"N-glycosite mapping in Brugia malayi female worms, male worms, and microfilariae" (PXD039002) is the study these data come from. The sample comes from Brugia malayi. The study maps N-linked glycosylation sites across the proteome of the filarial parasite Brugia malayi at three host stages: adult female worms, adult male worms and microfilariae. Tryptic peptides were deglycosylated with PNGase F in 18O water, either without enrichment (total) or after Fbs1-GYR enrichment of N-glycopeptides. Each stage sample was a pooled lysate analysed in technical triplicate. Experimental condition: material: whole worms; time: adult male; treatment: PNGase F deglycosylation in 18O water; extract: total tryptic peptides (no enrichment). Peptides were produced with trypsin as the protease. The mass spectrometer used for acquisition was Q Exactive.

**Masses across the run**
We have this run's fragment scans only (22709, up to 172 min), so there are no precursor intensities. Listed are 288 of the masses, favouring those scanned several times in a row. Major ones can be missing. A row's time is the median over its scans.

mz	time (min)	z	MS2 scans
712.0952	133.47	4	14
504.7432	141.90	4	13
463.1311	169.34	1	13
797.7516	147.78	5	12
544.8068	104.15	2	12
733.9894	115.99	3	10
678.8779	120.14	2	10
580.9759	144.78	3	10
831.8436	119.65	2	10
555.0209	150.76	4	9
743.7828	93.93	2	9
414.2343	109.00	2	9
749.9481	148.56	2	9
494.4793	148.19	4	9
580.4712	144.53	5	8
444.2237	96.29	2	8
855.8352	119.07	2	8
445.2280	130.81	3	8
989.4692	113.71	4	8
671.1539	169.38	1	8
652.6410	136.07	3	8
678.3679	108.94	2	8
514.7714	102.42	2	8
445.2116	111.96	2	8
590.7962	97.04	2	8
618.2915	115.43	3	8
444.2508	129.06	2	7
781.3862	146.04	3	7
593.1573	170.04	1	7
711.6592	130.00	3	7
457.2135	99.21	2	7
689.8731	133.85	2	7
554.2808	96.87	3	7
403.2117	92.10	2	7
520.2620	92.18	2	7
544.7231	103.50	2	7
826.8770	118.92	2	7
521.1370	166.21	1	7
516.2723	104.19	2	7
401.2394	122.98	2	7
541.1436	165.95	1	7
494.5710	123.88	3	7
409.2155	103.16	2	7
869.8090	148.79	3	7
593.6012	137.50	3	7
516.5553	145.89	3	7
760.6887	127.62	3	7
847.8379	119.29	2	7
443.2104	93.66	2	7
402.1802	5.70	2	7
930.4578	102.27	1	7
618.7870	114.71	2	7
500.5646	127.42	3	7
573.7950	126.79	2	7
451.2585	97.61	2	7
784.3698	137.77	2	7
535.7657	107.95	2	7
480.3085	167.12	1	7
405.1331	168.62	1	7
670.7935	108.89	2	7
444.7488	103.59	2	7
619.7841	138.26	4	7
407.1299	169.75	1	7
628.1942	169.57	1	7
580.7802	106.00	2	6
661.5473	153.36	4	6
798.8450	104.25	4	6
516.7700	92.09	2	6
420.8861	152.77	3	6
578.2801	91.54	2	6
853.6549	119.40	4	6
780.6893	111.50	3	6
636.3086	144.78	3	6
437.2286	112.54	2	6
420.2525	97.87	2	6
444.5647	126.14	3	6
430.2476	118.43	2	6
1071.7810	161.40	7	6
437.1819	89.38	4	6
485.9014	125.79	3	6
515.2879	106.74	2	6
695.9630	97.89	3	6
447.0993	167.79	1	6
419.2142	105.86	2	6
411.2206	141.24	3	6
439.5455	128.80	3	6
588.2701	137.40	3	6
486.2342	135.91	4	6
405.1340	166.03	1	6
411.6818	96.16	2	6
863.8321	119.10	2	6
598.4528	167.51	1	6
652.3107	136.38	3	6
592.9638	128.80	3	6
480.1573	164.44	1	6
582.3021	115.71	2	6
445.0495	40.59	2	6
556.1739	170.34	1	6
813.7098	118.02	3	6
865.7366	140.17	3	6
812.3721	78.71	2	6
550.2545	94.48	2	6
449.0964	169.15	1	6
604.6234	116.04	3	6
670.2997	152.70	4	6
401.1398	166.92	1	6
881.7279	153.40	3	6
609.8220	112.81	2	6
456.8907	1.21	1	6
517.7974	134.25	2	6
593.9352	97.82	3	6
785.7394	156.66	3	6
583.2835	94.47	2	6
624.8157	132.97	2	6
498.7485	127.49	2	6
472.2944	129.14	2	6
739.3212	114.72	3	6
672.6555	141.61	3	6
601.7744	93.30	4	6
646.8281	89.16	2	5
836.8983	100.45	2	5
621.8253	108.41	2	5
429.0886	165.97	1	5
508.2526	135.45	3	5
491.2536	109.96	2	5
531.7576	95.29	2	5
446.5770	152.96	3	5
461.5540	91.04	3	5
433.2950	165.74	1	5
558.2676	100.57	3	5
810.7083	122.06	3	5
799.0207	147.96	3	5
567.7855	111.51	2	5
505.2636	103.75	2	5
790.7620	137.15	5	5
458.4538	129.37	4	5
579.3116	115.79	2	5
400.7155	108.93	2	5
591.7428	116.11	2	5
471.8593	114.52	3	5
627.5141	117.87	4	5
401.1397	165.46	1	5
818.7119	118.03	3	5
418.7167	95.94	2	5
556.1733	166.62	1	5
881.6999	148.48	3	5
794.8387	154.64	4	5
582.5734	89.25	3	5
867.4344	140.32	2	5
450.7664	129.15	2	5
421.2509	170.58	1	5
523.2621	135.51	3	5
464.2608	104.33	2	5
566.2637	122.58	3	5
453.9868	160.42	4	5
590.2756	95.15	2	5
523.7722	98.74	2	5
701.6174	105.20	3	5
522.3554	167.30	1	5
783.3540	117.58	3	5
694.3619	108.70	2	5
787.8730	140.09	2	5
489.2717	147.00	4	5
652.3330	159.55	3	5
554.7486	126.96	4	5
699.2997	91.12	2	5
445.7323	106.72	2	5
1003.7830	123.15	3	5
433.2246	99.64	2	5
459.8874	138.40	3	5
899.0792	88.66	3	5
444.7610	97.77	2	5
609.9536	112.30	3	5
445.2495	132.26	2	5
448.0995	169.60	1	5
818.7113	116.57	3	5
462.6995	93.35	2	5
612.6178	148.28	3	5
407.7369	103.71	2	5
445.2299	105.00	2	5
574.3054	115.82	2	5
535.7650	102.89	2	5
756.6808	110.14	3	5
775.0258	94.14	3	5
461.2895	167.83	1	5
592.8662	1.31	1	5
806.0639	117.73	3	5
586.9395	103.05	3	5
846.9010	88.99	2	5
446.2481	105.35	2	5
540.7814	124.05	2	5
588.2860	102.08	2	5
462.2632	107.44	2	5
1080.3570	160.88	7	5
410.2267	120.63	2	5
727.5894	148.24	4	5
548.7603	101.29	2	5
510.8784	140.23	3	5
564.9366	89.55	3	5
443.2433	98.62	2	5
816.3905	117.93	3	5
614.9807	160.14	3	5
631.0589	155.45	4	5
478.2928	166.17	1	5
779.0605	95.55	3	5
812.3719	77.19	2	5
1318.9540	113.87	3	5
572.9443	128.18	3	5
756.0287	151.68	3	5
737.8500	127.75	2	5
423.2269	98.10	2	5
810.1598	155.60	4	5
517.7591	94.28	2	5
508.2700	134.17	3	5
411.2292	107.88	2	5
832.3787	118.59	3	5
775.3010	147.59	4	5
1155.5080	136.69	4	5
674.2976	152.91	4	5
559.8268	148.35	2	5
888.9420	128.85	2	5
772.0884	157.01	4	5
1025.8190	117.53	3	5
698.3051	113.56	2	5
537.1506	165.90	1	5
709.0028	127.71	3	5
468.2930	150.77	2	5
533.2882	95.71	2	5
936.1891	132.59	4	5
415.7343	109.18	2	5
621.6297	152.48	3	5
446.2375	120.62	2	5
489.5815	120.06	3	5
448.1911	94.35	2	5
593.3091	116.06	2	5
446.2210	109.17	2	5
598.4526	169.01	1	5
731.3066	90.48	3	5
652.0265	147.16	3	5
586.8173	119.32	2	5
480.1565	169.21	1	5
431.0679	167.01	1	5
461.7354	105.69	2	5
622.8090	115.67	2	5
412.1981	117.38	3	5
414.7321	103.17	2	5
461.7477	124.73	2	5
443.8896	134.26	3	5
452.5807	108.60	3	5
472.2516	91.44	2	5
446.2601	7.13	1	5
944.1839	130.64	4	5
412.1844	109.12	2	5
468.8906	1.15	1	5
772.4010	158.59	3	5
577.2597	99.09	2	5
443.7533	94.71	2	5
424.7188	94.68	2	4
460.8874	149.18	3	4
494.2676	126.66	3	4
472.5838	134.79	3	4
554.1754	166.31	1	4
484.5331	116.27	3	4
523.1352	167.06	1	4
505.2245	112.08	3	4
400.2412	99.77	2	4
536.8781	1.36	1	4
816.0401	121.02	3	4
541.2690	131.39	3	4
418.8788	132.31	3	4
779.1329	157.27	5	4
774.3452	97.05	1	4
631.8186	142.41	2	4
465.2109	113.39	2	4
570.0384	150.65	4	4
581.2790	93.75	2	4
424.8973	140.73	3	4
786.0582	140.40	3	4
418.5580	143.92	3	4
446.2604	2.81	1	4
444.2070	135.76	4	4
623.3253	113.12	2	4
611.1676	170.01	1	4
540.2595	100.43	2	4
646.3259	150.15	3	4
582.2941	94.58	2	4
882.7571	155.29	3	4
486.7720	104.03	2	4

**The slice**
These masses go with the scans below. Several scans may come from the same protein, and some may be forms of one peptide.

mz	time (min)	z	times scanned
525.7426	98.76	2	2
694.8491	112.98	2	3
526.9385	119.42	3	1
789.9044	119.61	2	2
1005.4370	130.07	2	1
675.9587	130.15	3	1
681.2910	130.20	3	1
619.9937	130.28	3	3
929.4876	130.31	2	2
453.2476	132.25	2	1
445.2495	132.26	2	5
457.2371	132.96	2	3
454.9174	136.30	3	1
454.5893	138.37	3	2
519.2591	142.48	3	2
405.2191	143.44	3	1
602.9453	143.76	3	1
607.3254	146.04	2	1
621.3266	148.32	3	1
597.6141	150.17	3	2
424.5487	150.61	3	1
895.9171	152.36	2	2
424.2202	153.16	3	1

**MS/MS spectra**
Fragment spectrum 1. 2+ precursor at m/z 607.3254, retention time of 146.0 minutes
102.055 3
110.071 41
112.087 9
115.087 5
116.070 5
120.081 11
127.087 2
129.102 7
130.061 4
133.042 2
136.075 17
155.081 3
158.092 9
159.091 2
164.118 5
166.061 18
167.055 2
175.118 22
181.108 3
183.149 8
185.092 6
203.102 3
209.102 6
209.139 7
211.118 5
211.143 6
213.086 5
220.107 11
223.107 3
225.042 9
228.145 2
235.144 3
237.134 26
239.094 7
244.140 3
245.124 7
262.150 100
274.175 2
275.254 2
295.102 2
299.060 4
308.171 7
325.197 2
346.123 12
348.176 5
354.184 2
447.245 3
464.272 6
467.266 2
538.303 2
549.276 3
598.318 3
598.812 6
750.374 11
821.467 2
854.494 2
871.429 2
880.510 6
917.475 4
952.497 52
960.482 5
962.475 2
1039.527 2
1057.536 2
Best candidate: VHARPIYDSR
Confidence: very strong, 99%
Source protein: Enolase (Bma-enol-1.2, A0A4E9FFQ5)
What each peak is: 175.118: y1, 262.150: y2, 750.374: y6, 237.134: b2, 308.171: b3, 464.272: b4, 952.497: b8, 1039.527: b9, 158.092: y1-NH3, 244.140: y2-H2O, 245.124: y2-NH3, 960.482: y8-NH3, 549.276: y9-NH3 2+, 447.245: b4-NH3, 209.139: a2, 598.318: precursor-H2O 2+, 598.812: precursor-NH3 2+, 181.108: internal-HA-CO, 183.149: internal-PI-CO, 209.102: internal-HA, 211.143: internal-PI, 228.145: internal-AR, 325.197: internal-ARP, 110.071: Imm-H, 112.087: Imm-R-NH3, 136.075: Imm-Y

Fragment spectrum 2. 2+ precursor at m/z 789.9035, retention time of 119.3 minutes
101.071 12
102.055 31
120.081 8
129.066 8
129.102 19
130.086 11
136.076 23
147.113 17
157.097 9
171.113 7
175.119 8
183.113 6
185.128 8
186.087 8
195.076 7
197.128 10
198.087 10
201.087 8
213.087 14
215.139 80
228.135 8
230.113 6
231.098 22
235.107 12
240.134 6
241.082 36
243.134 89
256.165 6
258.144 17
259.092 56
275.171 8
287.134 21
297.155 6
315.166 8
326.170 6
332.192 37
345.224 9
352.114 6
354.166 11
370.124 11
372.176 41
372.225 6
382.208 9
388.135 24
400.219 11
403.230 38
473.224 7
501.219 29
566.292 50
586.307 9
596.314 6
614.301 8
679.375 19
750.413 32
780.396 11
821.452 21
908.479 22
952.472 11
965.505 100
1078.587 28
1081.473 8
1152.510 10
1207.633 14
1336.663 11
Best candidate: IEEELGSAAIYAGQK
Confidence: very strong, 99%
Source protein: Enolase (Bma-enol-1.2, A0A4E9FFQ5)
What each peak is: 147.113: y1, 275.171: y2, 332.192: y3, 403.230: y4, 566.292: y5, 679.375: y6, 750.413: y7, 821.452: y8, 908.479: y9, 965.505: y10, 1078.587: y11, 1207.633: y12, 1336.663: y13, 243.134: b2, 372.176: b3, 501.219: b4, 614.301: b5, 129.102: y1-H2O, 130.086: y1-NH3, 258.144: y2-NH3, 315.166: y3-NH3, 354.166: b3-H2O, 215.139: a2, 473.224: a4, 586.307: a5, 129.066: internal-AG, 171.113: internal-LG, 185.128: internal-AI, 186.087: internal-GQ, 230.113: internal-SAA, 231.098: internal-EE-CO, 235.107: internal-YA, 241.082: internal-EE-H2O, 256.165: internal-AAI, 259.092: internal-EE, 287.134: internal-GSAA, 370.124: internal-EEE-H2O, 388.135: internal-EEE, 101.071: Imm-Q, 102.055: Imm-E, 136.076: Imm-Y

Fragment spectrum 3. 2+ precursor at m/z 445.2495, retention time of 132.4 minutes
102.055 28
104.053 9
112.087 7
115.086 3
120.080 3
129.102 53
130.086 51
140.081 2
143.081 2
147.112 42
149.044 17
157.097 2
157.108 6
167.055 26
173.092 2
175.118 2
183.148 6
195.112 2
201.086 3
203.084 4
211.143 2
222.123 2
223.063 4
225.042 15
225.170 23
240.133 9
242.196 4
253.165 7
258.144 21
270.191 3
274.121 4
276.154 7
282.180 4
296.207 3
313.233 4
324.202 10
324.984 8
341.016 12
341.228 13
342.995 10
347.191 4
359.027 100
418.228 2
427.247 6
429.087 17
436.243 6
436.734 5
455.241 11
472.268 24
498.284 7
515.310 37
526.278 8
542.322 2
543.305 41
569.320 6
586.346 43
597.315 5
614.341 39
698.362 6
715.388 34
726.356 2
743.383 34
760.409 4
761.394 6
Best candidate: RIAMAAEK
Confidence: very strong, 99%
Source protein: Enolase (Bma-enol-1.2, A0A4E9FFQ5)
What each peak is: 147.112: y1, 276.154: y2, 347.191: y3, 418.228: y4, 270.191: b2, 341.228: b3, 472.268: b4, 543.305: b5, 614.341: b6, 743.383: b7, 129.102: y1-H2O, 130.086: y1-NH3, 258.144: y2-H2O, 253.165: b2-NH3, 324.202: b3-NH3, 455.241: b4-NH3, 526.278: b5-NH3, 597.315: b6-NH3, 726.356: b7-NH3, 242.196: a2, 313.233: a3, 515.310: a5, 586.346: a6, 715.388: a7, 436.243: precursor-H2O 2+, 436.734: precursor-NH3 2+, 115.086: internal-AA-CO, 143.081: internal-AA, 173.092: internal-AE-CO, 201.086: internal-AE, 203.084: internal-AM, 274.121: internal-AMA, 102.055: Imm-E, 104.053: Imm-M, 112.087: Imm-R-NH3

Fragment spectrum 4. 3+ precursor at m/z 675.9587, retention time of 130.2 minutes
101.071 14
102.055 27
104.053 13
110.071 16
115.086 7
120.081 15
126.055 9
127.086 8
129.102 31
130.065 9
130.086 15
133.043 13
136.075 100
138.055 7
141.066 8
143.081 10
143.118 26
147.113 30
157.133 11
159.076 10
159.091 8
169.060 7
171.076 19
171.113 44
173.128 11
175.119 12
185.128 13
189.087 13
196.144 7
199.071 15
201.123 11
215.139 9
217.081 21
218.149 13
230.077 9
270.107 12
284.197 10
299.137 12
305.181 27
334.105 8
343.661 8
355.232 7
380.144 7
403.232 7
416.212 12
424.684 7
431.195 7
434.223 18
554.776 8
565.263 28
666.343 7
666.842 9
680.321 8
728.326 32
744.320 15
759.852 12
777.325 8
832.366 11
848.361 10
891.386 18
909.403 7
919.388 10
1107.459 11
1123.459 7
Best candidate: VAIAM(ox)DC(cam)AASEYYMESAK
Confidence: very strong, 99%
Source protein: Enolase (Bma-enol-1.2, A0A4E9FFQ5)
What each peak is: 147.113: y1, 218.149: y2, 305.181: y3, 434.223: y4, 565.263: y5, 728.326: y6, 891.386: y7, 1107.459: y9, 171.113: b2, 284.197: b3, 355.232: b4, 777.325: b7, 848.361: b8, 129.102: y1-H2O, 130.086: y1-NH3, 201.123: y2-NH3, 416.212: y4-H2O, 143.118: a2, 115.086: internal-AA-CO, 141.066: internal-AS-H2O, 143.081: internal-AA, 157.133: internal-AI-CO, 159.076: internal-AS, 185.128: internal-AI, 189.087: internal-SE-CO, 199.071: internal-SE-H2O, 217.081: internal-SE, 334.105: internal-AM(ox)D, 380.144: internal-SEY, 102.055: Imm-E, 104.053: Imm-M, 133.043: Imm-C(cam), 136.075: Imm-Y

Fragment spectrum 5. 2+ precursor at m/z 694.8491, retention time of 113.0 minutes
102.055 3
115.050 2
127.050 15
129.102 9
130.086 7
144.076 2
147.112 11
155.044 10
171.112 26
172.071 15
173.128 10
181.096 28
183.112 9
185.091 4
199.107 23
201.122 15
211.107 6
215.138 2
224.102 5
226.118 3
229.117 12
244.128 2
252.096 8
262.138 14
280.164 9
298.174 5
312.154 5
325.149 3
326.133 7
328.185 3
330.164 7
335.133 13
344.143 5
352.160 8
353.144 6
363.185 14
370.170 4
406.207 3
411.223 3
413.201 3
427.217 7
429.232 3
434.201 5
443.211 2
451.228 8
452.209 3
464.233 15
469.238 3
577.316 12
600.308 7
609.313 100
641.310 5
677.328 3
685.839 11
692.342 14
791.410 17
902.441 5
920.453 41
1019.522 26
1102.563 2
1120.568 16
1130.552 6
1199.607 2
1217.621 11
Best candidate: GNPTVEVDLTTDK
Confidence: very strong, 99%
Source protein: Enolase (Bma-enol-1.2, A0A4E9FFQ5)
What each peak is: 147.112: y1, 262.138: y2, 363.185: y3, 464.233: y4, 577.316: y5, 692.342: y6, 791.410: y7, 920.453: y8, 1019.522: y9, 1120.568: y10, 1217.621: y11, 609.313: y11 2+, 172.071: b2, 370.170: b4, 469.238: b5, 129.102: y1-H2O, 130.086: y1-NH3, 244.128: y2-H2O, 902.441: y8-H2O, 1102.563: y10-H2O, 1199.607: y11-H2O, 600.308: y11-H2O 2+, 155.044: b2-NH3, 252.096: b3-NH3, 352.160: b4-H2O, 353.144: b4-NH3, 451.228: b5-H2O, 452.209: b5-NH3, 144.076: a2, 685.839: precursor-H2O 2+, 171.112: internal-PT-CO, 173.128: internal-TV-CO, 181.096: internal-PT-H2O, 183.112: internal-TV-H2O, 199.107: internal-PT, 201.122: internal-TV, 211.107: internal-VE-H2O, 215.138: internal-LT, 229.117: internal-VE, 280.164: internal-PTV-H2O, 298.174: internal-PTV, 312.154: internal-TVE-H2O, 326.133: internal-EVD-H2O, 328.185: internal-VEV, 330.164: internal-TVE, 344.143: internal-EVD, 427.217: internal-PTVE, 429.232: internal-TVEV, 443.211: internal-VEVD, 641.310: internal-PTVEVD, 102.055: Imm-E

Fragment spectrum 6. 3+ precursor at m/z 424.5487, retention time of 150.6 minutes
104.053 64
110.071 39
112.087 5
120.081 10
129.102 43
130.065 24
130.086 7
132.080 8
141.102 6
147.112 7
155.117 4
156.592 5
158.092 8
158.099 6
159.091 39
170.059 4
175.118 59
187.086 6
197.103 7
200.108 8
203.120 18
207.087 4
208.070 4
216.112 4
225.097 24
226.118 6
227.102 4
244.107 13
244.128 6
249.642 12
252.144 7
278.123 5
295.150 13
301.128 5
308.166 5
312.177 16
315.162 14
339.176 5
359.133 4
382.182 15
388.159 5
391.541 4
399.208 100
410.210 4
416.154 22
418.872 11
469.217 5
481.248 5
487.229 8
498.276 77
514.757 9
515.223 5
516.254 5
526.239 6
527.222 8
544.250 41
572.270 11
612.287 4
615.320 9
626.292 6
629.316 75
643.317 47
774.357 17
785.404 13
Best candidate: KN(deam)GWGVMVSHR
Confidence: very strong, 99%
Source protein: Enolase (Bma-enol-1.2, A0A4E9FFQ5)
What each peak is: 175.118: y1, 312.177: y2, 156.592: y2 2+, 399.208: y3, 200.108: y3 2+, 498.276: y4, 249.642: y4 2+, 629.316: y5, 315.162: y5 2+, 785.404: y7, 514.757: y9 2+, 572.270: y10 2+, 244.128: b2, 487.229: b4, 544.250: b5, 643.317: b6, 774.357: b7, 158.092: y1-NH3, 295.150: y2-NH3, 382.182: y3-NH3, 481.248: y4-NH3, 612.287: y5-NH3, 226.118: b2-H2O, 227.102: b2-NH3, 469.217: b4-H2O, 526.239: b5-H2O, 527.222: b5-NH3, 626.292: b6-NH3, 516.254: a5, 615.320: a6, 418.872: precursor-NH3 3+, 197.103: internal-SH-CO, 207.087: internal-SH-H2O, 216.112: internal-GW-CO, 225.097: internal-SH, 244.107: internal-GW, 301.128: internal-GWG, 359.133: internal-N(deam)GW, 416.154: internal-N(deam)GWG, 104.053: Imm-M, 110.071: Imm-H, 112.087: Imm-R-NH3, 159.091: Imm-W

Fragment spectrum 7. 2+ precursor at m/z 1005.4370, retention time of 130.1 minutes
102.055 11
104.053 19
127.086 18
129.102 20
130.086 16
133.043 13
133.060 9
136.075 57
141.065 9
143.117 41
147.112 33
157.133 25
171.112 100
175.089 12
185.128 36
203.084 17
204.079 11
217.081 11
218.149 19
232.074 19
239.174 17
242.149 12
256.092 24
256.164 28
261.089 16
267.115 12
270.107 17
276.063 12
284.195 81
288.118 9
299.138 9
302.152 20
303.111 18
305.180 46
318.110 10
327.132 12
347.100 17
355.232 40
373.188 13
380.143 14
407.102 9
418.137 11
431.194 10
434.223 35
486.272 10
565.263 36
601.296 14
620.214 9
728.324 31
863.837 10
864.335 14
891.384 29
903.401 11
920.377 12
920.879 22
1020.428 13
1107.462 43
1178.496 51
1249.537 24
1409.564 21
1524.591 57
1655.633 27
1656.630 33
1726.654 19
Against scan 4, this peptide measures about 15.99 Da lighter. Recurring here: scan 4's y1, y2, y3, y4, y5, y6, y7 and y9.
Best candidate: VAIAMDC(cam)AASEYYMESAK
Confidence: very strong, 99%
Source protein: Enolase (Bma-enol-1.2, A0A4E9FFQ5)
What each peak is: 147.112: y1, 218.149: y2, 305.180: y3, 434.223: y4, 565.263: y5, 728.324: y6, 891.384: y7, 1020.428: y8, 1107.462: y9, 1178.496: y10, 1249.537: y11, 1409.564: y12, 1524.591: y13, 1655.633: y14, 1726.654: y15, 863.837: y15 2+, 920.377: y16 2+, 171.112: b2, 284.195: b3, 355.232: b4, 486.272: b5, 601.296: b6, 903.401: b9, 129.102: y1-H2O, 130.086: y1-NH3, 143.117: a2, 157.133: internal-AI-CO, 175.089: internal-AM-CO, 185.128: internal-AI, 203.084: internal-AM, 204.079: internal-C(cam)A-CO, 217.081: internal-SE, 232.074: internal-C(cam)A, 256.164: internal-AIA, 261.089: internal-ME, 270.107: internal-ASE-H2O, 276.063: internal-DC(cam), 288.118: internal-ASE, 299.138: internal-YY-CO, 303.111: internal-C(cam)AA, 318.110: internal-AMD, 327.132: internal-YY, 347.100: internal-DC(cam)A, 380.143: internal-SEY, 407.102: internal-MDC(cam), 418.137: internal-DC(cam)AA, 431.194: internal-IAMD, 102.055: Imm-E, 104.053: Imm-M, 133.043: Imm-C(cam), 136.075: Imm-Y, 864.335: y15 2+ M+1, 920.879: y16 2+ M+1, 1656.630: y14 M+1

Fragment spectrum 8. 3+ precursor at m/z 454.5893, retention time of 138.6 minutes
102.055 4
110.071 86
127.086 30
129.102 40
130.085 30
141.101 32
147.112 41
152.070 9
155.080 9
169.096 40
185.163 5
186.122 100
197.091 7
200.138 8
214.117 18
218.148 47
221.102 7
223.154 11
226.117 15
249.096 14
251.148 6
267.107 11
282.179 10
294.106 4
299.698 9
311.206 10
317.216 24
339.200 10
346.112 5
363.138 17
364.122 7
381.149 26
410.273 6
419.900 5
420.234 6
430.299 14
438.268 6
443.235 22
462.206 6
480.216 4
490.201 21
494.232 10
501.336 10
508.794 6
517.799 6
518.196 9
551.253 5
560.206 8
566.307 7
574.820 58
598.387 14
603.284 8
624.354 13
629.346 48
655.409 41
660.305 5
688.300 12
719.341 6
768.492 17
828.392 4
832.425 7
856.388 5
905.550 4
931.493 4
Best candidate: NVNEHIGPALVAK
Confidence: very strong, 99%
Source protein: Enolase (Bma-enol-1.2, A0A4E9FFQ5)
What each peak is: 147.112: y1, 218.148: y2, 317.216: y3, 430.299: y4, 501.336: y5, 598.387: y6, 299.698: y6 2+, 655.409: y7, 768.492: y8, 905.550: y9, 517.799: y10 2+, 574.820: y11 2+, 624.354: y12 2+, 214.117: b2, 129.102: y1-H2O, 130.085: y1-NH3, 200.138: y2-H2O, 508.794: y10-H2O 2+, 566.307: y11-NH3 2+, 197.091: b2-NH3, 186.122: a2, 127.086: internal-GP-CO, 141.101: internal-PA-CO, 155.080: internal-GP, 169.096: internal-PA, 223.154: internal-HI-CO, 226.117: internal-GPA, 249.096: internal-EH-H2O, 251.148: internal-HI, 267.107: internal-EH, 282.179: internal-PAL, 339.200: internal-IGPA, 363.138: internal-NEH-H2O, 381.149: internal-NEH, 480.216: internal-VNEH, 494.232: internal-NEHI, 102.055: Imm-E, 110.071: Imm-H

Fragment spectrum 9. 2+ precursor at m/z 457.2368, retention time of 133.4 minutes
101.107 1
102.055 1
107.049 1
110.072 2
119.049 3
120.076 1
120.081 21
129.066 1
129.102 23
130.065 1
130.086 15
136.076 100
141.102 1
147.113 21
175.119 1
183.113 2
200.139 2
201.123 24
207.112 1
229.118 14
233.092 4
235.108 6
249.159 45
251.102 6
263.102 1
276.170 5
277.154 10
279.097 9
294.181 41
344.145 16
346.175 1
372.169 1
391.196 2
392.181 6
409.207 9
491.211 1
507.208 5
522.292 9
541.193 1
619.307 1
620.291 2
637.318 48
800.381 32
Best candidate: LYDLDFK
Confidence: very strong, 99%
Source protein: Enolase (Bma-enol-1.2, A0A4E9FFQ5)
What each peak is: 147.113: y1, 294.181: y2, 409.207: y3, 522.292: y4, 637.318: y5, 800.381: y6, 277.154: b2, 392.181: b3, 620.291: b5, 129.102: y1-H2O, 130.086: y1-NH3, 276.170: y2-H2O, 391.196: y3-H2O, 619.307: y5-H2O, 249.159: a2, 201.123: internal-DL-CO, 229.118: internal-DL, 235.108: internal-DF-CO, 251.102: internal-YD-CO, 263.102: internal-DF, 279.097: internal-YD, 344.145: internal-DLD, 491.211: internal-DLDF, 507.208: internal-YDLD, 101.107: Imm-K, 120.081: Imm-F, 136.076: Imm-Y

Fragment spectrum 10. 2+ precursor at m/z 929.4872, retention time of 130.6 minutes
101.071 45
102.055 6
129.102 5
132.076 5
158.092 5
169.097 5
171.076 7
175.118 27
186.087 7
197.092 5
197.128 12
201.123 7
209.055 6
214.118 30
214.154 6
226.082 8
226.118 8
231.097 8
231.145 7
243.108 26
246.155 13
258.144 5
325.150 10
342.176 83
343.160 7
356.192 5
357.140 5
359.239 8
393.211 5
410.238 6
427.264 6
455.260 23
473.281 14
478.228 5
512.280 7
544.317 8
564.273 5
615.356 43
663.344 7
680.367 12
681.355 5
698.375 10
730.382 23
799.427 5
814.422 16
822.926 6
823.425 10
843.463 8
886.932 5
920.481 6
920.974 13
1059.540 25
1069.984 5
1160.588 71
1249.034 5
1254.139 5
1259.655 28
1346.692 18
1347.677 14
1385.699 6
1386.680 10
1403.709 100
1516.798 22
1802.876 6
Best candidate: VNQIGSVTESIDAANLAR
Confidence: very strong, 99%
Source protein: Enolase (Bma-enol-1.2, A0A4E9FFQ5)
What each peak is: 175.118: y1, 246.155: y2, 359.239: y3, 473.281: y4, 544.317: y5, 615.356: y6, 730.382: y7, 843.463: y8, 1059.540: y10, 1160.588: y11, 1259.655: y12, 1346.692: y13, 1403.709: y14, 1516.798: y15, 822.926: y16 2+, 214.118: b2, 342.176: b3, 455.260: b4, 512.280: b5, 698.375: b7, 799.427: b8, 1385.699: b14, 158.092: y1-NH3, 1386.680: y14-NH3, 814.422: y16-NH3 2+, 197.092: b2-NH3, 325.150: b3-NH3, 680.367: b7-H2O, 681.355: b7-NH3, 427.264: a4, 920.481: precursor-H2O 2+, 920.974: precursor-NH3 2+, 186.087: internal-AN, 201.123: internal-VT, 231.097: internal-TE, 243.108: internal-NQ, 258.144: internal-IGS, 356.192: internal-NQI, 101.071: Imm-Q, 102.055: Imm-E, 823.425: y16 2+ M+1

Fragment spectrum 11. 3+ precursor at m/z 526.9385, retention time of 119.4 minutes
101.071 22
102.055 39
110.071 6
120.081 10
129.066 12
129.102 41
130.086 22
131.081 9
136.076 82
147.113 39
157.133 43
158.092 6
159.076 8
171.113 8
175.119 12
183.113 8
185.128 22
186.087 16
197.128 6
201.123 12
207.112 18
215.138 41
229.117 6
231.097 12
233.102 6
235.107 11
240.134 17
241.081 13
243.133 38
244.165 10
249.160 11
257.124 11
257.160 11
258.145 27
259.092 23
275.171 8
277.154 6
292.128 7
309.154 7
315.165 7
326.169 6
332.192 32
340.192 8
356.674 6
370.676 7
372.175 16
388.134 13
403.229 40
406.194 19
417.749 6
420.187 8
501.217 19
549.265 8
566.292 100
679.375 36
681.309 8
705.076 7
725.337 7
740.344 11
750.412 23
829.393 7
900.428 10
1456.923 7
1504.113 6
The same neutral mass as scan 2, in a different charge state and at about the same time. Recurring here: scan 2's b4, y1, y2, y3, y4, y5, y6 and y7.
Best candidate: IEEELGSAAIYAGQK
Confidence: very strong, 99%
Source protein: Enolase (Bma-enol-1.2, A0A4E9FFQ5)
What each peak is: 147.113: y1, 275.171: y2, 332.192: y3, 403.229: y4, 566.292: y5, 679.375: y6, 340.192: y6 2+, 750.412: y7, 243.133: b2, 372.175: b3, 501.217: b4, 829.393: b8, 900.428: b9, 129.102: y1-H2O, 130.086: y1-NH3, 257.160: y2-H2O, 258.145: y2-NH3, 315.165: y3-NH3, 549.265: y5-NH3, 740.344: b7-H2O, 215.138: a2, 129.066: internal-AG, 131.081: internal-SA-CO, 157.133: internal-AI-CO, 158.092: internal-GQ-CO, 159.076: internal-SA, 171.113: internal-LG, 185.128: internal-AI, 186.087: internal-GQ, 207.112: internal-YA-CO, 231.097: internal-EE-CO, 235.107: internal-YA, 241.081: internal-EE-H2O, 249.160: internal-IY-CO, 257.124: internal-AGQ, 259.092: internal-EE, 277.154: internal-IY, 292.128: internal-YAG, 388.134: internal-EEE, 420.187: internal-YAGQ, 101.071: Imm-Q, 102.055: Imm-E, 136.076: Imm-Y

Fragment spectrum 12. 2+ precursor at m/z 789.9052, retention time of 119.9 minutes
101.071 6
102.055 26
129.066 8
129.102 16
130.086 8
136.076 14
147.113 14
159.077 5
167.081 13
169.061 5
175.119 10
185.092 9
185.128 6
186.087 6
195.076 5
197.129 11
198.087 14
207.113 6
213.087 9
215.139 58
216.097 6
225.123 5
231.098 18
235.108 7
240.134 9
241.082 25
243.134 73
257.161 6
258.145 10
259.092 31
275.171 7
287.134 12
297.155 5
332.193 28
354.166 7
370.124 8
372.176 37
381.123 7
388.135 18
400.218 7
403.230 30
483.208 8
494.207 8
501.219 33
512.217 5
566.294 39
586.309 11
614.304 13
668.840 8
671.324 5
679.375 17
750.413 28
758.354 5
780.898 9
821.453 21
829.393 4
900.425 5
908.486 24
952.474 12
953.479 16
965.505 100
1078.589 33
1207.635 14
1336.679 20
Same neutral mass as scan 11, at another charge and at about the same time. Recurring here: scan 11's b9, y1, y2, y3, y4, y5, y6 and y7.
Best candidate: IEEELGSAAIYAGQK
Confidence: very strong, 99%
Source protein: Enolase (Bma-enol-1.2, A0A4E9FFQ5)
What each peak is: 147.113: y1, 275.171: y2, 332.193: y3, 403.230: y4, 566.294: y5, 679.375: y6, 750.413: y7, 821.453: y8, 908.486: y9, 965.505: y10, 1078.589: y11, 1207.635: y12, 1336.679: y13, 668.840: y13 2+, 243.134: b2, 372.176: b3, 501.219: b4, 614.304: b5, 671.324: b6, 758.354: b7, 829.393: b8, 900.425: b9, 129.102: y1-H2O, 130.086: y1-NH3, 257.161: y2-H2O, 258.145: y2-NH3, 225.123: b2-H2O, 354.166: b3-H2O, 483.208: b4-H2O, 215.139: a2, 586.309: a5, 780.898: precursor-H2O 2+, 129.066: internal-AG, 159.077: internal-SA, 185.128: internal-AI, 186.087: internal-GQ, 198.087: internal-GSA-H2O, 207.113: internal-YA-CO, 216.097: internal-GSA, 231.098: internal-EE-CO, 235.108: internal-YA, 241.082: internal-EE-H2O, 259.092: internal-EE, 287.134: internal-GSAA, 370.124: internal-EEE-H2O, 388.135: internal-EEE, 101.071: Imm-Q, 102.055: Imm-E, 136.076: Imm-Y

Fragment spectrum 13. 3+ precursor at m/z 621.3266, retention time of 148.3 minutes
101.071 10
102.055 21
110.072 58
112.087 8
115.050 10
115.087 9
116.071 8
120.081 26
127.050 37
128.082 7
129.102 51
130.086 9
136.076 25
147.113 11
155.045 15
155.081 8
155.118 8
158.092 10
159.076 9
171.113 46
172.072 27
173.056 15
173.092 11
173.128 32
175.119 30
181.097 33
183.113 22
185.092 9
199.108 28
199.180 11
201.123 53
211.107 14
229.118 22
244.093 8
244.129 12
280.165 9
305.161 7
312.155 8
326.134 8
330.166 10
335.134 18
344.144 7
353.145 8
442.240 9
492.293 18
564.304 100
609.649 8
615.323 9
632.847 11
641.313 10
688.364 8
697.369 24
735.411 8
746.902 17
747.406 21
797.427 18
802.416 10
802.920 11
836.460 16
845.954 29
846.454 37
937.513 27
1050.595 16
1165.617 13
Compared with scan 5, the neutral mass is about 473.27 Da heavier. Shared peaks include that scan's b2. Shifted by that mass: scan 5's y2 to 735.411 (y6 here), y3 to 836.460 (y7 here), y4 to 937.513 (y8 here), y5 to 1050.595 (y9 here), y6 to 1165.617 (y10 here).
Best candidate: GNPTVEVDLTTDKGIFR
Confidence: very strong, 99%
Source protein: Enolase (Bma-enol-1.2, A0A4E9FFQ5)
What each peak is: 175.119: y1, 492.293: y4, 735.411: y6, 836.460: y7, 937.513: y8, 1050.595: y9, 1165.617: y10, 632.847: y11 2+, 697.369: y12 2+, 746.902: y13 2+, 797.427: y14 2+, 845.954: y15 2+, 564.304: y15 3+, 172.072: b2, 158.092: y1-NH3, 305.161: y2-NH3, 688.364: y12-H2O 2+, 155.045: b2-NH3, 353.145: b4-NH3, 615.323: precursor-H2O 3+, 312.155: internal-TVE-H2O, 326.134: internal-EVD-H2O, 330.166: internal-TVE, 344.144: internal-EVD, 641.313: internal-PTVEVD, 102.055: Imm-E, 112.087: Imm-R-NH3, 120.081: Imm-F, 747.406: y13 2+ M+1, 846.454: y15 2+ M+1

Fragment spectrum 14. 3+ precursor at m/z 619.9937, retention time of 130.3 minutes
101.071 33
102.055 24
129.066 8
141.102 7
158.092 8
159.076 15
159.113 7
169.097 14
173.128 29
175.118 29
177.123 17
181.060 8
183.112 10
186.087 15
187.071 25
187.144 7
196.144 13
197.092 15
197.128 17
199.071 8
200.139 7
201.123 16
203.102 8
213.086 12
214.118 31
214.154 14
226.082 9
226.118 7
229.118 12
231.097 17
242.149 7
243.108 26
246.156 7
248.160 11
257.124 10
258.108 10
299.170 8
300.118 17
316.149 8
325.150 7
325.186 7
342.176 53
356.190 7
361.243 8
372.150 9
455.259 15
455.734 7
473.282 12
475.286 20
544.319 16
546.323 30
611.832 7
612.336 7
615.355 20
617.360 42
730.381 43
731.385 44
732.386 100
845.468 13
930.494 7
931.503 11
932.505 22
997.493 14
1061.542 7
Same neutral mass as scan 10, at another charge and at about the same time. Shared peaks include scan 10's b3, b4, y1, y2, y4, y5, y6 and y7.
Best candidate: VNQIGSVTESIDAANLAR
Confidence: very strong, 99%
Source protein: Enolase (Bma-enol-1.2, A0A4E9FFQ5)
What each peak is: 175.118: y1, 246.156: y2, 473.282: y4, 544.319: y5, 615.355: y6, 730.381: y7, 930.494: y9, 214.118: b2, 342.176: b3, 455.259: b4, 158.092: y1-NH3, 197.092: b2-NH3, 325.150: b3-NH3, 997.493: b10-H2O, 257.124: internal-AAN, 258.108: internal-DAA, 299.170: internal-QIG, 316.149: internal-SID, 356.190: internal-NQI, 372.150: internal-DAAN, 101.071: Imm-Q, 102.055: Imm-E

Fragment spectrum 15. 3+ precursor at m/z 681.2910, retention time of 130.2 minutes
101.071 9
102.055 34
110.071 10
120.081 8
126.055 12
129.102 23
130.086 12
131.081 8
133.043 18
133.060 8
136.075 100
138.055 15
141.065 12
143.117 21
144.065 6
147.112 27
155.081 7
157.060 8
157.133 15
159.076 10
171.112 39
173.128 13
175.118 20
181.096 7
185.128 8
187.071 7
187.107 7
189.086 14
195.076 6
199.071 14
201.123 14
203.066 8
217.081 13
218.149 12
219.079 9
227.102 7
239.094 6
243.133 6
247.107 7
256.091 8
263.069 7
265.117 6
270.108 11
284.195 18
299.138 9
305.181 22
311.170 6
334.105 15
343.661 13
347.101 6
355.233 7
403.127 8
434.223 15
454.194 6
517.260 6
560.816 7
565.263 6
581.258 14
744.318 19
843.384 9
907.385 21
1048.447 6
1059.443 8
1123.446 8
Relative to scan 4, the neutral mass is about 16.00 Da heavier. Shared peaks include that scan's b2, b3, b4, y1, y2, y3 and y4. Shifted by that mass: scan 4's y5 to 581.258, y6 to 744.318, y7 to 907.385, y9 to 1123.446.
Best candidate: VAIAM(ox)DC(cam)AASEYYM(ox)ESAK
Confidence: very strong, 99%
Source protein: Enolase (Bma-enol-1.2, A0A4E9FFQ5)
What each peak is: 147.112: y1, 218.149: y2, 305.181: y3, 434.223: y4, 581.258: y5, 744.318: y6, 907.385: y7, 454.194: y7 2+, 1123.446: y9, 171.112: b2, 284.195: b3, 355.233: b4, 129.102: y1-H2O, 130.086: y1-NH3, 201.123: y2-NH3, 517.260: y5-CH4SO, 843.384: y7-CH4SO, 143.117: a2, 131.081: internal-AS-CO, 141.065: internal-AS-H2O, 157.133: internal-AI-CO, 159.076: internal-AS, 185.128: internal-AI, 189.086: internal-SE-CO, 199.071: internal-SE-H2O, 217.081: internal-SE, 219.079: internal-AM(ox), 263.069: internal-M(ox)D, 334.105: internal-AM(ox)D, 347.101: internal-DC(cam)A, 102.055: Imm-E, 133.043: Imm-C(cam), 136.075: Imm-Y

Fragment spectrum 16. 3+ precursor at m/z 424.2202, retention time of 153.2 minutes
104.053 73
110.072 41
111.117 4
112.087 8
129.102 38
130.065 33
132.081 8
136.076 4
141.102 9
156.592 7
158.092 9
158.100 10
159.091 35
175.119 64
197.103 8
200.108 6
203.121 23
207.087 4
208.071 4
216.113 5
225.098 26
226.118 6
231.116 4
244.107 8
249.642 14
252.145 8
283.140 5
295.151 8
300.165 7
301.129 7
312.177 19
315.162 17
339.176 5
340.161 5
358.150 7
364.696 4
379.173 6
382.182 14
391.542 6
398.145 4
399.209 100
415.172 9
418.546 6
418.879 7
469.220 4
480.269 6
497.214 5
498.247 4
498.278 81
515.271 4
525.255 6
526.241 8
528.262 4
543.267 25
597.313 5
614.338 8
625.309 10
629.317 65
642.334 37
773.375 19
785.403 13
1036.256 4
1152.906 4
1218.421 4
Compared with scan 6, the neutral mass is about 0.99 Da lighter. Shared peaks include that scan's y2 2+, y3, y3 2+, y4, y4 2+, y5, y5 2+ and y7. Shifted by that mass: scan 6's b5 to 543.267, b6 to 642.334, b7 to 773.375.
Best candidate: KNGWGVMVSHR
Confidence: very strong, 99%
Source protein: Enolase (Bma-enol-1.2, A0A4E9FFQ5)
What each peak is: 175.119: y1, 312.177: y2, 156.592: y2 2+, 399.209: y3, 200.108: y3 2+, 498.278: y4, 249.642: y4 2+, 629.317: y5, 315.162: y5 2+, 364.696: y6 2+, 785.403: y7, 300.165: b3, 543.267: b5, 642.334: b6, 773.375: b7, 158.092: y1-NH3, 295.151: y2-NH3, 382.182: y3-NH3, 480.269: y4-H2O, 226.118: b2-NH3, 283.140: b3-NH3, 469.220: b4-NH3, 525.255: b5-H2O, 526.241: b5-NH3, 625.309: b6-NH3, 515.271: a5, 614.338: a6, 418.546: precursor-NH3 3+, 197.103: internal-SH-CO, 203.121: internal-VM-CO, 207.087: internal-SH-H2O, 216.113: internal-GW-CO, 225.098: internal-SH, 231.116: internal-VM, 244.107: internal-GW, 301.129: internal-GWG, 358.150: internal-NGW, 415.172: internal-NGWG, 104.053: Imm-M, 110.072: Imm-H, 112.087: Imm-R-NH3, 159.091: Imm-W, 418.879: precursor-NH3 3+ M+1

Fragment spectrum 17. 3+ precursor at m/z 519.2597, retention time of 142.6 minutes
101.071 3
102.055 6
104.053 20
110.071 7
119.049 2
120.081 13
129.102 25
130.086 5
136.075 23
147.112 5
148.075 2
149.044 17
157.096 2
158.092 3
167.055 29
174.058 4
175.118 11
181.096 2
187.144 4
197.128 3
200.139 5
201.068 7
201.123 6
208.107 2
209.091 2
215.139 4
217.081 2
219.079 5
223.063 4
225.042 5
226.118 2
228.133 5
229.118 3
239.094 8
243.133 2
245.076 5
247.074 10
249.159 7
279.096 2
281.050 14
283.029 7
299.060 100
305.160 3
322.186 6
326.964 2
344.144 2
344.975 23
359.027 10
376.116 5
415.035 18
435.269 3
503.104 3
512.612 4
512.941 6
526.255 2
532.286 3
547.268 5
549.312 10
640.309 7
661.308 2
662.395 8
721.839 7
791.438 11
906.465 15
Best candidate: LYDLDFKNPTSDK
Confidence: strong, 90%
Source protein: Enolase (Bma-enol-1.2, A0A4E9FFQ5)
What each peak is: 147.112: y1, 547.268: y5, 661.308: y6, 526.255: y9 2+, 640.309: y11 2+, 721.839: y12 2+, 129.102: y1-H2O, 130.086: y1-NH3, 249.159: a2, 120.081: Imm-F, 136.075: Imm-Y
Probable second peptide in the scan: MDELNLFR, charge 2, m/z 519.26; its peaks: 175.118: y1, 247.074: b2, 322.186: y2, 376.116: b3, 435.269: y3, 549.312: y4, 662.395: y5, 791.438: y6, 906.465: y7

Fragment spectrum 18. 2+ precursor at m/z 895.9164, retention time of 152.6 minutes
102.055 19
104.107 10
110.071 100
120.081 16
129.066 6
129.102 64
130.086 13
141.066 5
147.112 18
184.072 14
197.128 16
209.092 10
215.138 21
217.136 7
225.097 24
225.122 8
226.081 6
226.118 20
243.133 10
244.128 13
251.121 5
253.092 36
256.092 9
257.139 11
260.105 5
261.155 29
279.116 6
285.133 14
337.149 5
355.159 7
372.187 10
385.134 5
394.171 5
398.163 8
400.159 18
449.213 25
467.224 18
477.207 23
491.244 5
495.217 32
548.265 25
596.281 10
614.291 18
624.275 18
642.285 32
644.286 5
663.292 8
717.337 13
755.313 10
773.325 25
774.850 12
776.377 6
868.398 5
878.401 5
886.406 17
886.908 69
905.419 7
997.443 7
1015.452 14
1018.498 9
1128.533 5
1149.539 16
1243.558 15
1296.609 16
Best candidate: EIDHFMLELDGTENK
Confidence: very strong, 99%
Source protein: Enolase (Bma-enol-1.2, A0A4E9FFQ5)
What each peak is: 147.112: y1, 261.155: y2, 491.244: y4, 548.265: y5, 663.292: y6, 776.377: y7, 905.419: y8, 1018.498: y9, 1149.539: y10, 1296.609: y11, 717.337: y12 2+, 774.850: y13 2+, 243.133: b2, 495.217: b4, 642.285: b5, 773.325: b6, 886.406: b7, 1015.452: b8, 1128.533: b9, 1243.558: b10, 129.102: y1-H2O, 130.086: y1-NH3, 244.128: y2-NH3, 372.187: y3-H2O, 225.122: b2-H2O, 477.207: b4-H2O, 624.275: b5-H2O, 755.313: b6-H2O, 868.398: b7-H2O, 997.443: b8-H2O, 102.055: a1, 215.138: a2, 467.224: a4, 614.291: a5, 886.908: precursor-H2O 2+, 225.097: internal-DH-CO, 251.121: internal-FM-CO, 253.092: internal-DH, 257.139: internal-HF-CO, 279.116: internal-FM, 285.133: internal-HF, 400.159: internal-DHF, 110.071: Imm-H, 120.081: Imm-F

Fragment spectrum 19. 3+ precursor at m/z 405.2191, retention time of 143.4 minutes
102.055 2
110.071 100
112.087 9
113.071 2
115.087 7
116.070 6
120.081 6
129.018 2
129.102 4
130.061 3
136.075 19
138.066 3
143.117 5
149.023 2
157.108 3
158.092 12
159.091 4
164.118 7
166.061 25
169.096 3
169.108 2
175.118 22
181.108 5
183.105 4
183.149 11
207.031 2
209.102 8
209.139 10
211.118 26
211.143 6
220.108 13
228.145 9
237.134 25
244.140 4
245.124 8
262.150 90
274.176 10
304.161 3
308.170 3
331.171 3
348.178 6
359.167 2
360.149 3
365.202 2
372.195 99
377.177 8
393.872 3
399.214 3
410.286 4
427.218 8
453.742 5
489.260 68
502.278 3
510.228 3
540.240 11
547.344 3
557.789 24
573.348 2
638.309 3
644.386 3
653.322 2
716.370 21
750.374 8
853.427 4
The same neutral mass as scan 1, at another charge, but 3 min earlier. Recurring here: scan 1's b2, b3, y1, y2 and y6.
Best candidate: VHARPIYDSR
Confidence: very strong, 99%
Source protein: Enolase (Bma-enol-1.2, A0A4E9FFQ5)
What each peak is: 175.118: y1, 262.150: y2, 377.177: y3, 540.240: y4, 653.322: y5, 750.374: y6, 453.742: y7 2+, 489.260: y8 2+, 557.789: y9 2+, 372.195: y9 3+, 237.134: b2, 308.170: b3, 157.108: y1-H2O, 158.092: y1-NH3, 244.140: y2-H2O, 245.124: y2-NH3, 359.167: y3-H2O, 360.149: y3-NH3, 209.139: a2, 399.214: precursor-H2O 3+, 181.108: internal-HA-CO, 183.149: internal-PI-CO, 209.102: internal-HA, 211.143: internal-PI, 228.145: internal-AR, 365.202: internal-HAR, 110.071: Imm-H, 112.087: Imm-R-NH3, 136.075: Imm-Y

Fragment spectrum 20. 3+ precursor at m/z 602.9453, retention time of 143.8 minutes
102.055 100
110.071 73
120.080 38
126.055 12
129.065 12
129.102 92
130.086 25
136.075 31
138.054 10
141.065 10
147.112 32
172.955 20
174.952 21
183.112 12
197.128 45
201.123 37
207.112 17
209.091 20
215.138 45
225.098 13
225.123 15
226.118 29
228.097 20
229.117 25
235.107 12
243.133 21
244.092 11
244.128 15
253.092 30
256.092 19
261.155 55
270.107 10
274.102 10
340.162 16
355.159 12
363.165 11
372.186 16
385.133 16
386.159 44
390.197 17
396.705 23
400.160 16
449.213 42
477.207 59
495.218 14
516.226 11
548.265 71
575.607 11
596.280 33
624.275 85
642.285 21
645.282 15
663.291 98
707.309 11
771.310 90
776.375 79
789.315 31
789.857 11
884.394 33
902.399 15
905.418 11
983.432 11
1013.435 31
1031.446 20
Relative to scan 18, this peptide measures about 16.00 Da heavier. Recurring here: that scan's b4, b5, y1, y2, y5, y6, y7 and y8. Shifted by that mass: that scan's b6 to 789.315, b7 to 902.399, b8 to 1031.446.
Best candidate: EIDHFM(ox)LELDGTENK
Confidence: very strong, 99%
Source protein: Enolase (Bma-enol-1.2, A0A4E9FFQ5)
What each peak is: 147.112: y1, 261.155: y2, 390.197: y3, 548.265: y5, 663.291: y6, 776.375: y7, 905.418: y8, 243.133: b2, 495.218: b4, 642.285: b5, 789.315: b6, 902.399: b7, 1031.446: b8, 516.226: b8 2+, 129.102: y1-H2O, 130.086: y1-NH3, 244.128: y2-NH3, 372.186: y3-H2O, 645.282: y6-H2O, 225.123: b2-H2O, 477.207: b4-H2O, 624.275: b5-H2O, 771.310: b6-H2O, 386.159: b6-H2O 2+, 884.394: b7-H2O, 1013.435: b8-H2O, 102.055: a1, 215.138: a2, 201.123: internal-ID-CO, 225.098: internal-DH-CO, 229.117: internal-ID, 244.092: internal-EN, 253.092: internal-DH, 256.092: internal-DGT-H2O, 274.102: internal-DGT, 400.160: internal-DHF, 110.071: Imm-H, 120.080: Imm-F

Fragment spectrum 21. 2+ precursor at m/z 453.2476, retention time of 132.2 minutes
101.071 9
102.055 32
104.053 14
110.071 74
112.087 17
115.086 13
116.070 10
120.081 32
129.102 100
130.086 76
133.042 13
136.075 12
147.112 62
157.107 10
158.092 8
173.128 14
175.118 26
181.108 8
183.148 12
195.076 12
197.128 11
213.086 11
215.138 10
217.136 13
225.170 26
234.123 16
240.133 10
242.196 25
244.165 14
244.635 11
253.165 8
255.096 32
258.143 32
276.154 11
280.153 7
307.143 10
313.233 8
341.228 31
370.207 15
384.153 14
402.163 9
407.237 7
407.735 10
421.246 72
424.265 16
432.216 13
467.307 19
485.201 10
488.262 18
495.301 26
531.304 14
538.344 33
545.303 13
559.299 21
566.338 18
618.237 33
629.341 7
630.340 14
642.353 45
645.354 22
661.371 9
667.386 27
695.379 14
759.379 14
Compared with scan 3, the neutral mass is about 16.00 Da heavier. The peaks in common include scan 3's b3, y1 and y2. Moved by the same mass: that scan's b4 to 488.262, b5 to 559.299, b6 to 630.340, b7 to 759.379.
Best candidate: RIAM(ox)AAEK
Confidence: very strong, 99%
Source protein: Enolase (Bma-enol-1.2, A0A4E9FFQ5)
What each peak is: 147.112: y1, 276.154: y2, 341.228: b3, 488.262: b4, 244.635: b4 2+, 559.299: b5, 280.153: b5 2+, 630.340: b6, 759.379: b7, 129.102: y1-H2O, 130.086: y1-NH3, 258.143: y2-H2O, 253.165: b2-NH3, 424.265: b4-CH4SO, 495.301: b5-CH4SO, 566.338: b6-CH4SO, 695.379: b7-CH4SO, 242.196: a2, 313.233: a3, 531.304: a5, 421.246: precursor-CH4SO 2+, 102.055: Imm-E, 104.053: Imm-M, 112.087: Imm-R-NH3

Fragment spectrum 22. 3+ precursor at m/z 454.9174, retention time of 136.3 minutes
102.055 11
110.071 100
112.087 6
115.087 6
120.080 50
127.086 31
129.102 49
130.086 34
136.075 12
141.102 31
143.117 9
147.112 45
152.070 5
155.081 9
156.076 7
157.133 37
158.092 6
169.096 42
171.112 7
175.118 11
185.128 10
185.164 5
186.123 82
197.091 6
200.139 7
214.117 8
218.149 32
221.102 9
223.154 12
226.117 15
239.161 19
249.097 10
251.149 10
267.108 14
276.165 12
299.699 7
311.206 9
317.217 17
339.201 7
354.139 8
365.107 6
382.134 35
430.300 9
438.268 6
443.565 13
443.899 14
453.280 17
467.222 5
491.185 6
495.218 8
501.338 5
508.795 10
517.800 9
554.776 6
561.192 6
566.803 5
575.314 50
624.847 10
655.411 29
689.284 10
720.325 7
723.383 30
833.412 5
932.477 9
Compared with scan 8, the neutral mass is about 0.98 Da heavier. Recurring here: scan 8's y1, y2, y3, y4, y5, y6 2+, y7 and y10 2+. Moved by the same mass, divided by the ion's charge: scan 8's y11 2+ to 575.314, y12 2+ to 624.847.
Best candidate: NVN(deam)EHIGPALVAK
Confidence: very strong, 99%
Source protein: Enolase (Bma-enol-1.2, A0A4E9FFQ5)
What each peak is: 147.112: y1, 218.149: y2, 317.217: y3, 430.300: y4, 501.338: y5, 299.699: y6 2+, 655.411: y7, 453.280: y9 2+, 517.800: y10 2+, 575.314: y11 2+, 624.847: y12 2+, 214.117: b2, 467.222: b9 2+, 129.102: y1-H2O, 130.086: y1-NH3, 200.139: y2-H2O, 508.795: y10-H2O 2+, 566.803: y11-NH3 2+, 197.091: b2-NH3, 186.123: a2, 127.086: internal-GP-CO, 141.102: internal-PA-CO, 143.117: internal-IG-CO, 155.081: internal-GP, 157.133: internal-AL-CO, 169.096: internal-PA, 171.112: internal-IG, 185.128: internal-AL, 223.154: internal-HI-CO, 226.117: internal-GPA, 249.097: internal-EH-H2O, 251.149: internal-HI, 267.108: internal-EH, 339.201: internal-IGPA, 382.134: internal-N(deam)EH, 495.218: internal-N(deam)EHI, 102.055: Imm-E, 110.071: Imm-H

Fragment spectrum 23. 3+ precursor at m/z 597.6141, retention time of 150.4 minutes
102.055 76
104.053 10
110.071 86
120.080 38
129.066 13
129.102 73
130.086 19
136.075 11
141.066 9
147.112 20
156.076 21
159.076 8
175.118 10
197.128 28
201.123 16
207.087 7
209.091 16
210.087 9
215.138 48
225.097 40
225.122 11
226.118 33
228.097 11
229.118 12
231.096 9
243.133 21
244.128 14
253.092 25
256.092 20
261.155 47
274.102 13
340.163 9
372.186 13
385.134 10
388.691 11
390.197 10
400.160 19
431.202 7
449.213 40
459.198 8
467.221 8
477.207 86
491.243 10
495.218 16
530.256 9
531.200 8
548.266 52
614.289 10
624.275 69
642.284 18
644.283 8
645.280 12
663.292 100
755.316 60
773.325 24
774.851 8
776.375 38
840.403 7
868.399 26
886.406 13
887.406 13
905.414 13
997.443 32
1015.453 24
The same neutral mass as scan 18, in a different charge state, but 2 min earlier. The peaks in common include scan 18's y1, y2, y4, y5, y6, y7, y8 and y13 2+.
Best candidate: EIDHFMLELDGTENK
Confidence: very strong, 99%
Source protein: Enolase (Bma-enol-1.2, A0A4E9FFQ5)
What each peak is: 147.112: y1, 261.155: y2, 390.197: y3, 491.243: y4, 548.266: y5, 663.292: y6, 776.375: y7, 388.691: y7 2+, 905.414: y8, 774.851: y13 2+, 243.133: b2, 495.218: b4, 642.284: b5, 773.325: b6, 886.406: b7, 1015.453: b8, 129.102: y1-H2O, 130.086: y1-NH3, 244.128: y2-NH3, 372.186: y3-H2O, 530.256: y5-H2O, 645.280: y6-H2O, 887.406: y8-H2O, 225.122: b2-H2O, 477.207: b4-H2O, 624.275: b5-H2O, 755.316: b6-H2O, 868.399: b7-H2O, 997.443: b8-H2O, 102.055: a1, 215.138: a2, 467.221: a4, 614.289: a5, 141.066: internal-GT-H2O, 159.076: internal-GT, 201.123: internal-ID-CO, 225.097: internal-DH-CO, 229.118: internal-ID, 231.096: internal-TE, 253.092: internal-DH, 256.092: internal-DGT-H2O, 274.102: internal-DGT, 400.160: internal-DHF, 531.200: internal-DHFM, 104.053: Imm-M, 110.071: Imm-H, 120.080: Imm-F

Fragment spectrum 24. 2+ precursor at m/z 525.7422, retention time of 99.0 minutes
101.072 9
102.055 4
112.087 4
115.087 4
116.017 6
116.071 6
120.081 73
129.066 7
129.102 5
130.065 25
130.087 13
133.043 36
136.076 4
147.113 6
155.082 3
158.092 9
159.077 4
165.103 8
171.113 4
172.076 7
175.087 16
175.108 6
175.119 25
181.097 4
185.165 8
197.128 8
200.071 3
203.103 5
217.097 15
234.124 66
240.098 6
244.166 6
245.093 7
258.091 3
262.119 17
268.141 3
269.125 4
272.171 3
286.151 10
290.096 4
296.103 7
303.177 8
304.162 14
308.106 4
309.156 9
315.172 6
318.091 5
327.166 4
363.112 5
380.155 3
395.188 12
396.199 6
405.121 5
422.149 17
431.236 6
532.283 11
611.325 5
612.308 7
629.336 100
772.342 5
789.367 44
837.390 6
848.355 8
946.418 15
Best candidate: NFC(cam)PTQQR
Confidence: very strong, 99%
Source protein: Enolase (Bma-enol-1.2, A0A4E9FFQ5)
What each peak is: 175.119: y1, 303.177: y2, 431.236: y3, 532.283: y4, 629.336: y5, 315.172: y5 2+, 789.367: y6, 395.188: y6 2+, 262.119: b2, 422.149: b3, 158.092: y1-NH3, 286.151: y2-NH3, 611.325: y5-H2O, 612.308: y5-NH3, 772.342: y6-NH3, 245.093: b2-NH3, 405.121: b3-NH3, 234.124: a2, 258.091: internal-C(cam)P, 308.106: internal-FC(cam), 309.156: internal-PTQ-H2O, 327.166: internal-PTQ, 101.072: Imm-Q, 112.087: Imm-R-NH3, 120.081: Imm-F, 133.043: Imm-C(cam)

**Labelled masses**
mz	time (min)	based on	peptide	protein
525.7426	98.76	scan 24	NFC(cam)PTQQR	Bma-enol-1.2
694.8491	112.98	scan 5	GNPTVEVDLTTDK	Bma-enol-1.2
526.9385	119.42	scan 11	IEEELGSAAIYAGQK	Bma-enol-1.2
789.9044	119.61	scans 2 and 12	IEEELGSAAIYAGQK	Bma-enol-1.2
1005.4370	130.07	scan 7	VAIAMDC(cam)AASEYYMESAK	Bma-enol-1.2
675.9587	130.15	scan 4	VAIAM(ox)DC(cam)AASEYYMESAK	Bma-enol-1.2
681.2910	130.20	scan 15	VAIAM(ox)DC(cam)AASEYYM(ox)ESAK	Bma-enol-1.2
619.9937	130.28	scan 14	VNQIGSVTESIDAANLAR	Bma-enol-1.2
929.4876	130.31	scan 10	VNQIGSVTESIDAANLAR	Bma-enol-1.2
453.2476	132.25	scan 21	RIAM(ox)AAEK	Bma-enol-1.2
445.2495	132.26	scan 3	RIAMAAEK	Bma-enol-1.2
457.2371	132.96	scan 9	LYDLDFK	Bma-enol-1.2
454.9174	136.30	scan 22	NVN(deam)EHIGPALVAK	Bma-enol-1.2
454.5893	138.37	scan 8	NVNEHIGPALVAK	Bma-enol-1.2
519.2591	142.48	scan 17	LYDLDFKNPTSDK	Bma-enol-1.2
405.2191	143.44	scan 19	VHARPIYDSR	Bma-enol-1.2
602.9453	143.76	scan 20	EIDHFM(ox)LELDGTENK	Bma-enol-1.2
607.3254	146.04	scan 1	VHARPIYDSR	Bma-enol-1.2
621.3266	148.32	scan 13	GNPTVEVDLTTDKGIFR	Bma-enol-1.2
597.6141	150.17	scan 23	EIDHFMLELDGTENK	Bma-enol-1.2
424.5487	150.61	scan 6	KN(deam)GWGVMVSHR	Bma-enol-1.2
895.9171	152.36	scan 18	EIDHFMLELDGTENK	Bma-enol-1.2
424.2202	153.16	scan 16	KNGWGVMVSHR	Bma-enol-1.2

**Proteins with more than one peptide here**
- Scans 1, 2, 3, 4, 5, 6, 7, 8, 9, 10, 11, 12, 13, 14, 15, 16, 17, 18, 19, 20, 21, 22, 23 and 24: 13 peptides of Enolase (Bma-enol-1.2, A0A4E9FFQ5). These scans cover residues 6-32, 68-103, 240-270, 330-337, 347-375 and 416-430 of its 436 residues.